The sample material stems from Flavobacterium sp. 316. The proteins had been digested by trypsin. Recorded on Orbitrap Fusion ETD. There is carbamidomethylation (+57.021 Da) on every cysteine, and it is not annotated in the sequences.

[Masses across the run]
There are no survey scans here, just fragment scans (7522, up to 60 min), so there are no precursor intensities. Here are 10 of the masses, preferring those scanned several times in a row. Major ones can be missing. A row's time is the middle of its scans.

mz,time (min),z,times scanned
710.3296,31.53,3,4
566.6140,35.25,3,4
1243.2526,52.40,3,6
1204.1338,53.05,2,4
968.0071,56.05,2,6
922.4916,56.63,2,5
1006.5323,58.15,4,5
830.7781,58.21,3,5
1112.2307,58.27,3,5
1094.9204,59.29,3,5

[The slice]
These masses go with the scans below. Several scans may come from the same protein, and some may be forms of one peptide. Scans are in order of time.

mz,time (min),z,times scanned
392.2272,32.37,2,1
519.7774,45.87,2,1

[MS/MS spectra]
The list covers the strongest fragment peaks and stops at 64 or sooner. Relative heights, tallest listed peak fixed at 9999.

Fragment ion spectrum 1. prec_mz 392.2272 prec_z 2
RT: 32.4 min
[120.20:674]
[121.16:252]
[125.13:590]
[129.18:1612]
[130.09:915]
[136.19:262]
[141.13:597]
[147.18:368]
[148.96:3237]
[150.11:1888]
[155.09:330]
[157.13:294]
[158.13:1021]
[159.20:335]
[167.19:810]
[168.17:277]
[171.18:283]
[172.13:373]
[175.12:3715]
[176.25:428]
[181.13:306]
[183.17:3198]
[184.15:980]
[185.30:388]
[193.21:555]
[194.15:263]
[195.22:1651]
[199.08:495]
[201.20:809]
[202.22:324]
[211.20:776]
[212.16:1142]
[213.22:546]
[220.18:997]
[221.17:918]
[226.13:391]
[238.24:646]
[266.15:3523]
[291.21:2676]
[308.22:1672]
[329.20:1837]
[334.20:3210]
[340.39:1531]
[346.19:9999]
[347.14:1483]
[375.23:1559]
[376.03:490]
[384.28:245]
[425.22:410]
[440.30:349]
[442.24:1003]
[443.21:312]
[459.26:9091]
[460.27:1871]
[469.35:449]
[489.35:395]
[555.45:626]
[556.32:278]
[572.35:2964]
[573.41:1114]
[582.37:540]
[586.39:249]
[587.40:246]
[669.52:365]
Match: NPIIGNR (high, 98%)
From: beta-N-acetylhexosaminidase (SAMN02927916_2827, A0ABY0LU99, Flavobacterium anhuiense)
Peak annotations:
ion	m/z
y1	175.12
y3	346.19
y4-NH3	442.24
y4	459.26
y5	572.35

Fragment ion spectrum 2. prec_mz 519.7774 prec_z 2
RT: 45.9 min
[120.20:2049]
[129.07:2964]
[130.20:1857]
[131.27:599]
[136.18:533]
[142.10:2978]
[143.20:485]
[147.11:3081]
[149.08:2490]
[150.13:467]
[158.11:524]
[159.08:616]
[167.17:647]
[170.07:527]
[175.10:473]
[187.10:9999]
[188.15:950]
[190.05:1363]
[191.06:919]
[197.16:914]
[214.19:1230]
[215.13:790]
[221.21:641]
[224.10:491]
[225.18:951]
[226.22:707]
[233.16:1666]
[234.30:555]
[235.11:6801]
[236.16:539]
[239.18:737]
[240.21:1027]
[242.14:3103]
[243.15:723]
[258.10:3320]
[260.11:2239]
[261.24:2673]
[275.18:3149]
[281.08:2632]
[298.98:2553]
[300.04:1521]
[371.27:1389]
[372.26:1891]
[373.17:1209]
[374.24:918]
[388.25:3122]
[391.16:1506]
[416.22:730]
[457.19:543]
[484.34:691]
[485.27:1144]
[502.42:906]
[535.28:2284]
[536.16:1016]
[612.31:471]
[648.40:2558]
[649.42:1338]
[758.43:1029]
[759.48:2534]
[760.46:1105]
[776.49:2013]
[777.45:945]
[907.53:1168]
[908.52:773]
Match: MMQLFLQK (fairly high, 90%)
From: beta-N-acetylhexosaminidase (SAMN02927916_2827, A0ABY0LU99, Flavobacterium anhuiense)
Peak annotations:
ion	m/z
y2	275.18
b3	391.16
y6	776.49
y7	907.53
y7 isotope	908.52

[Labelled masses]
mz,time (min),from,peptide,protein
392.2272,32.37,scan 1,NPIIGNR,beta-N-acetylhexosaminidase (A0ABY0LU99)
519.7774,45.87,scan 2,MMQLFLQK,beta-N-acetylhexosaminidase (A0ABY0LU99)

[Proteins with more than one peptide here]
- Scans 1 and 2: 2 peptides of beta-N-acetylhexosaminidase (SAMN02927916_2827, A0ABY0LU99, Flavobacterium anhuiense). These scans cover residues 203-209 and 882-889 of its 998 residues.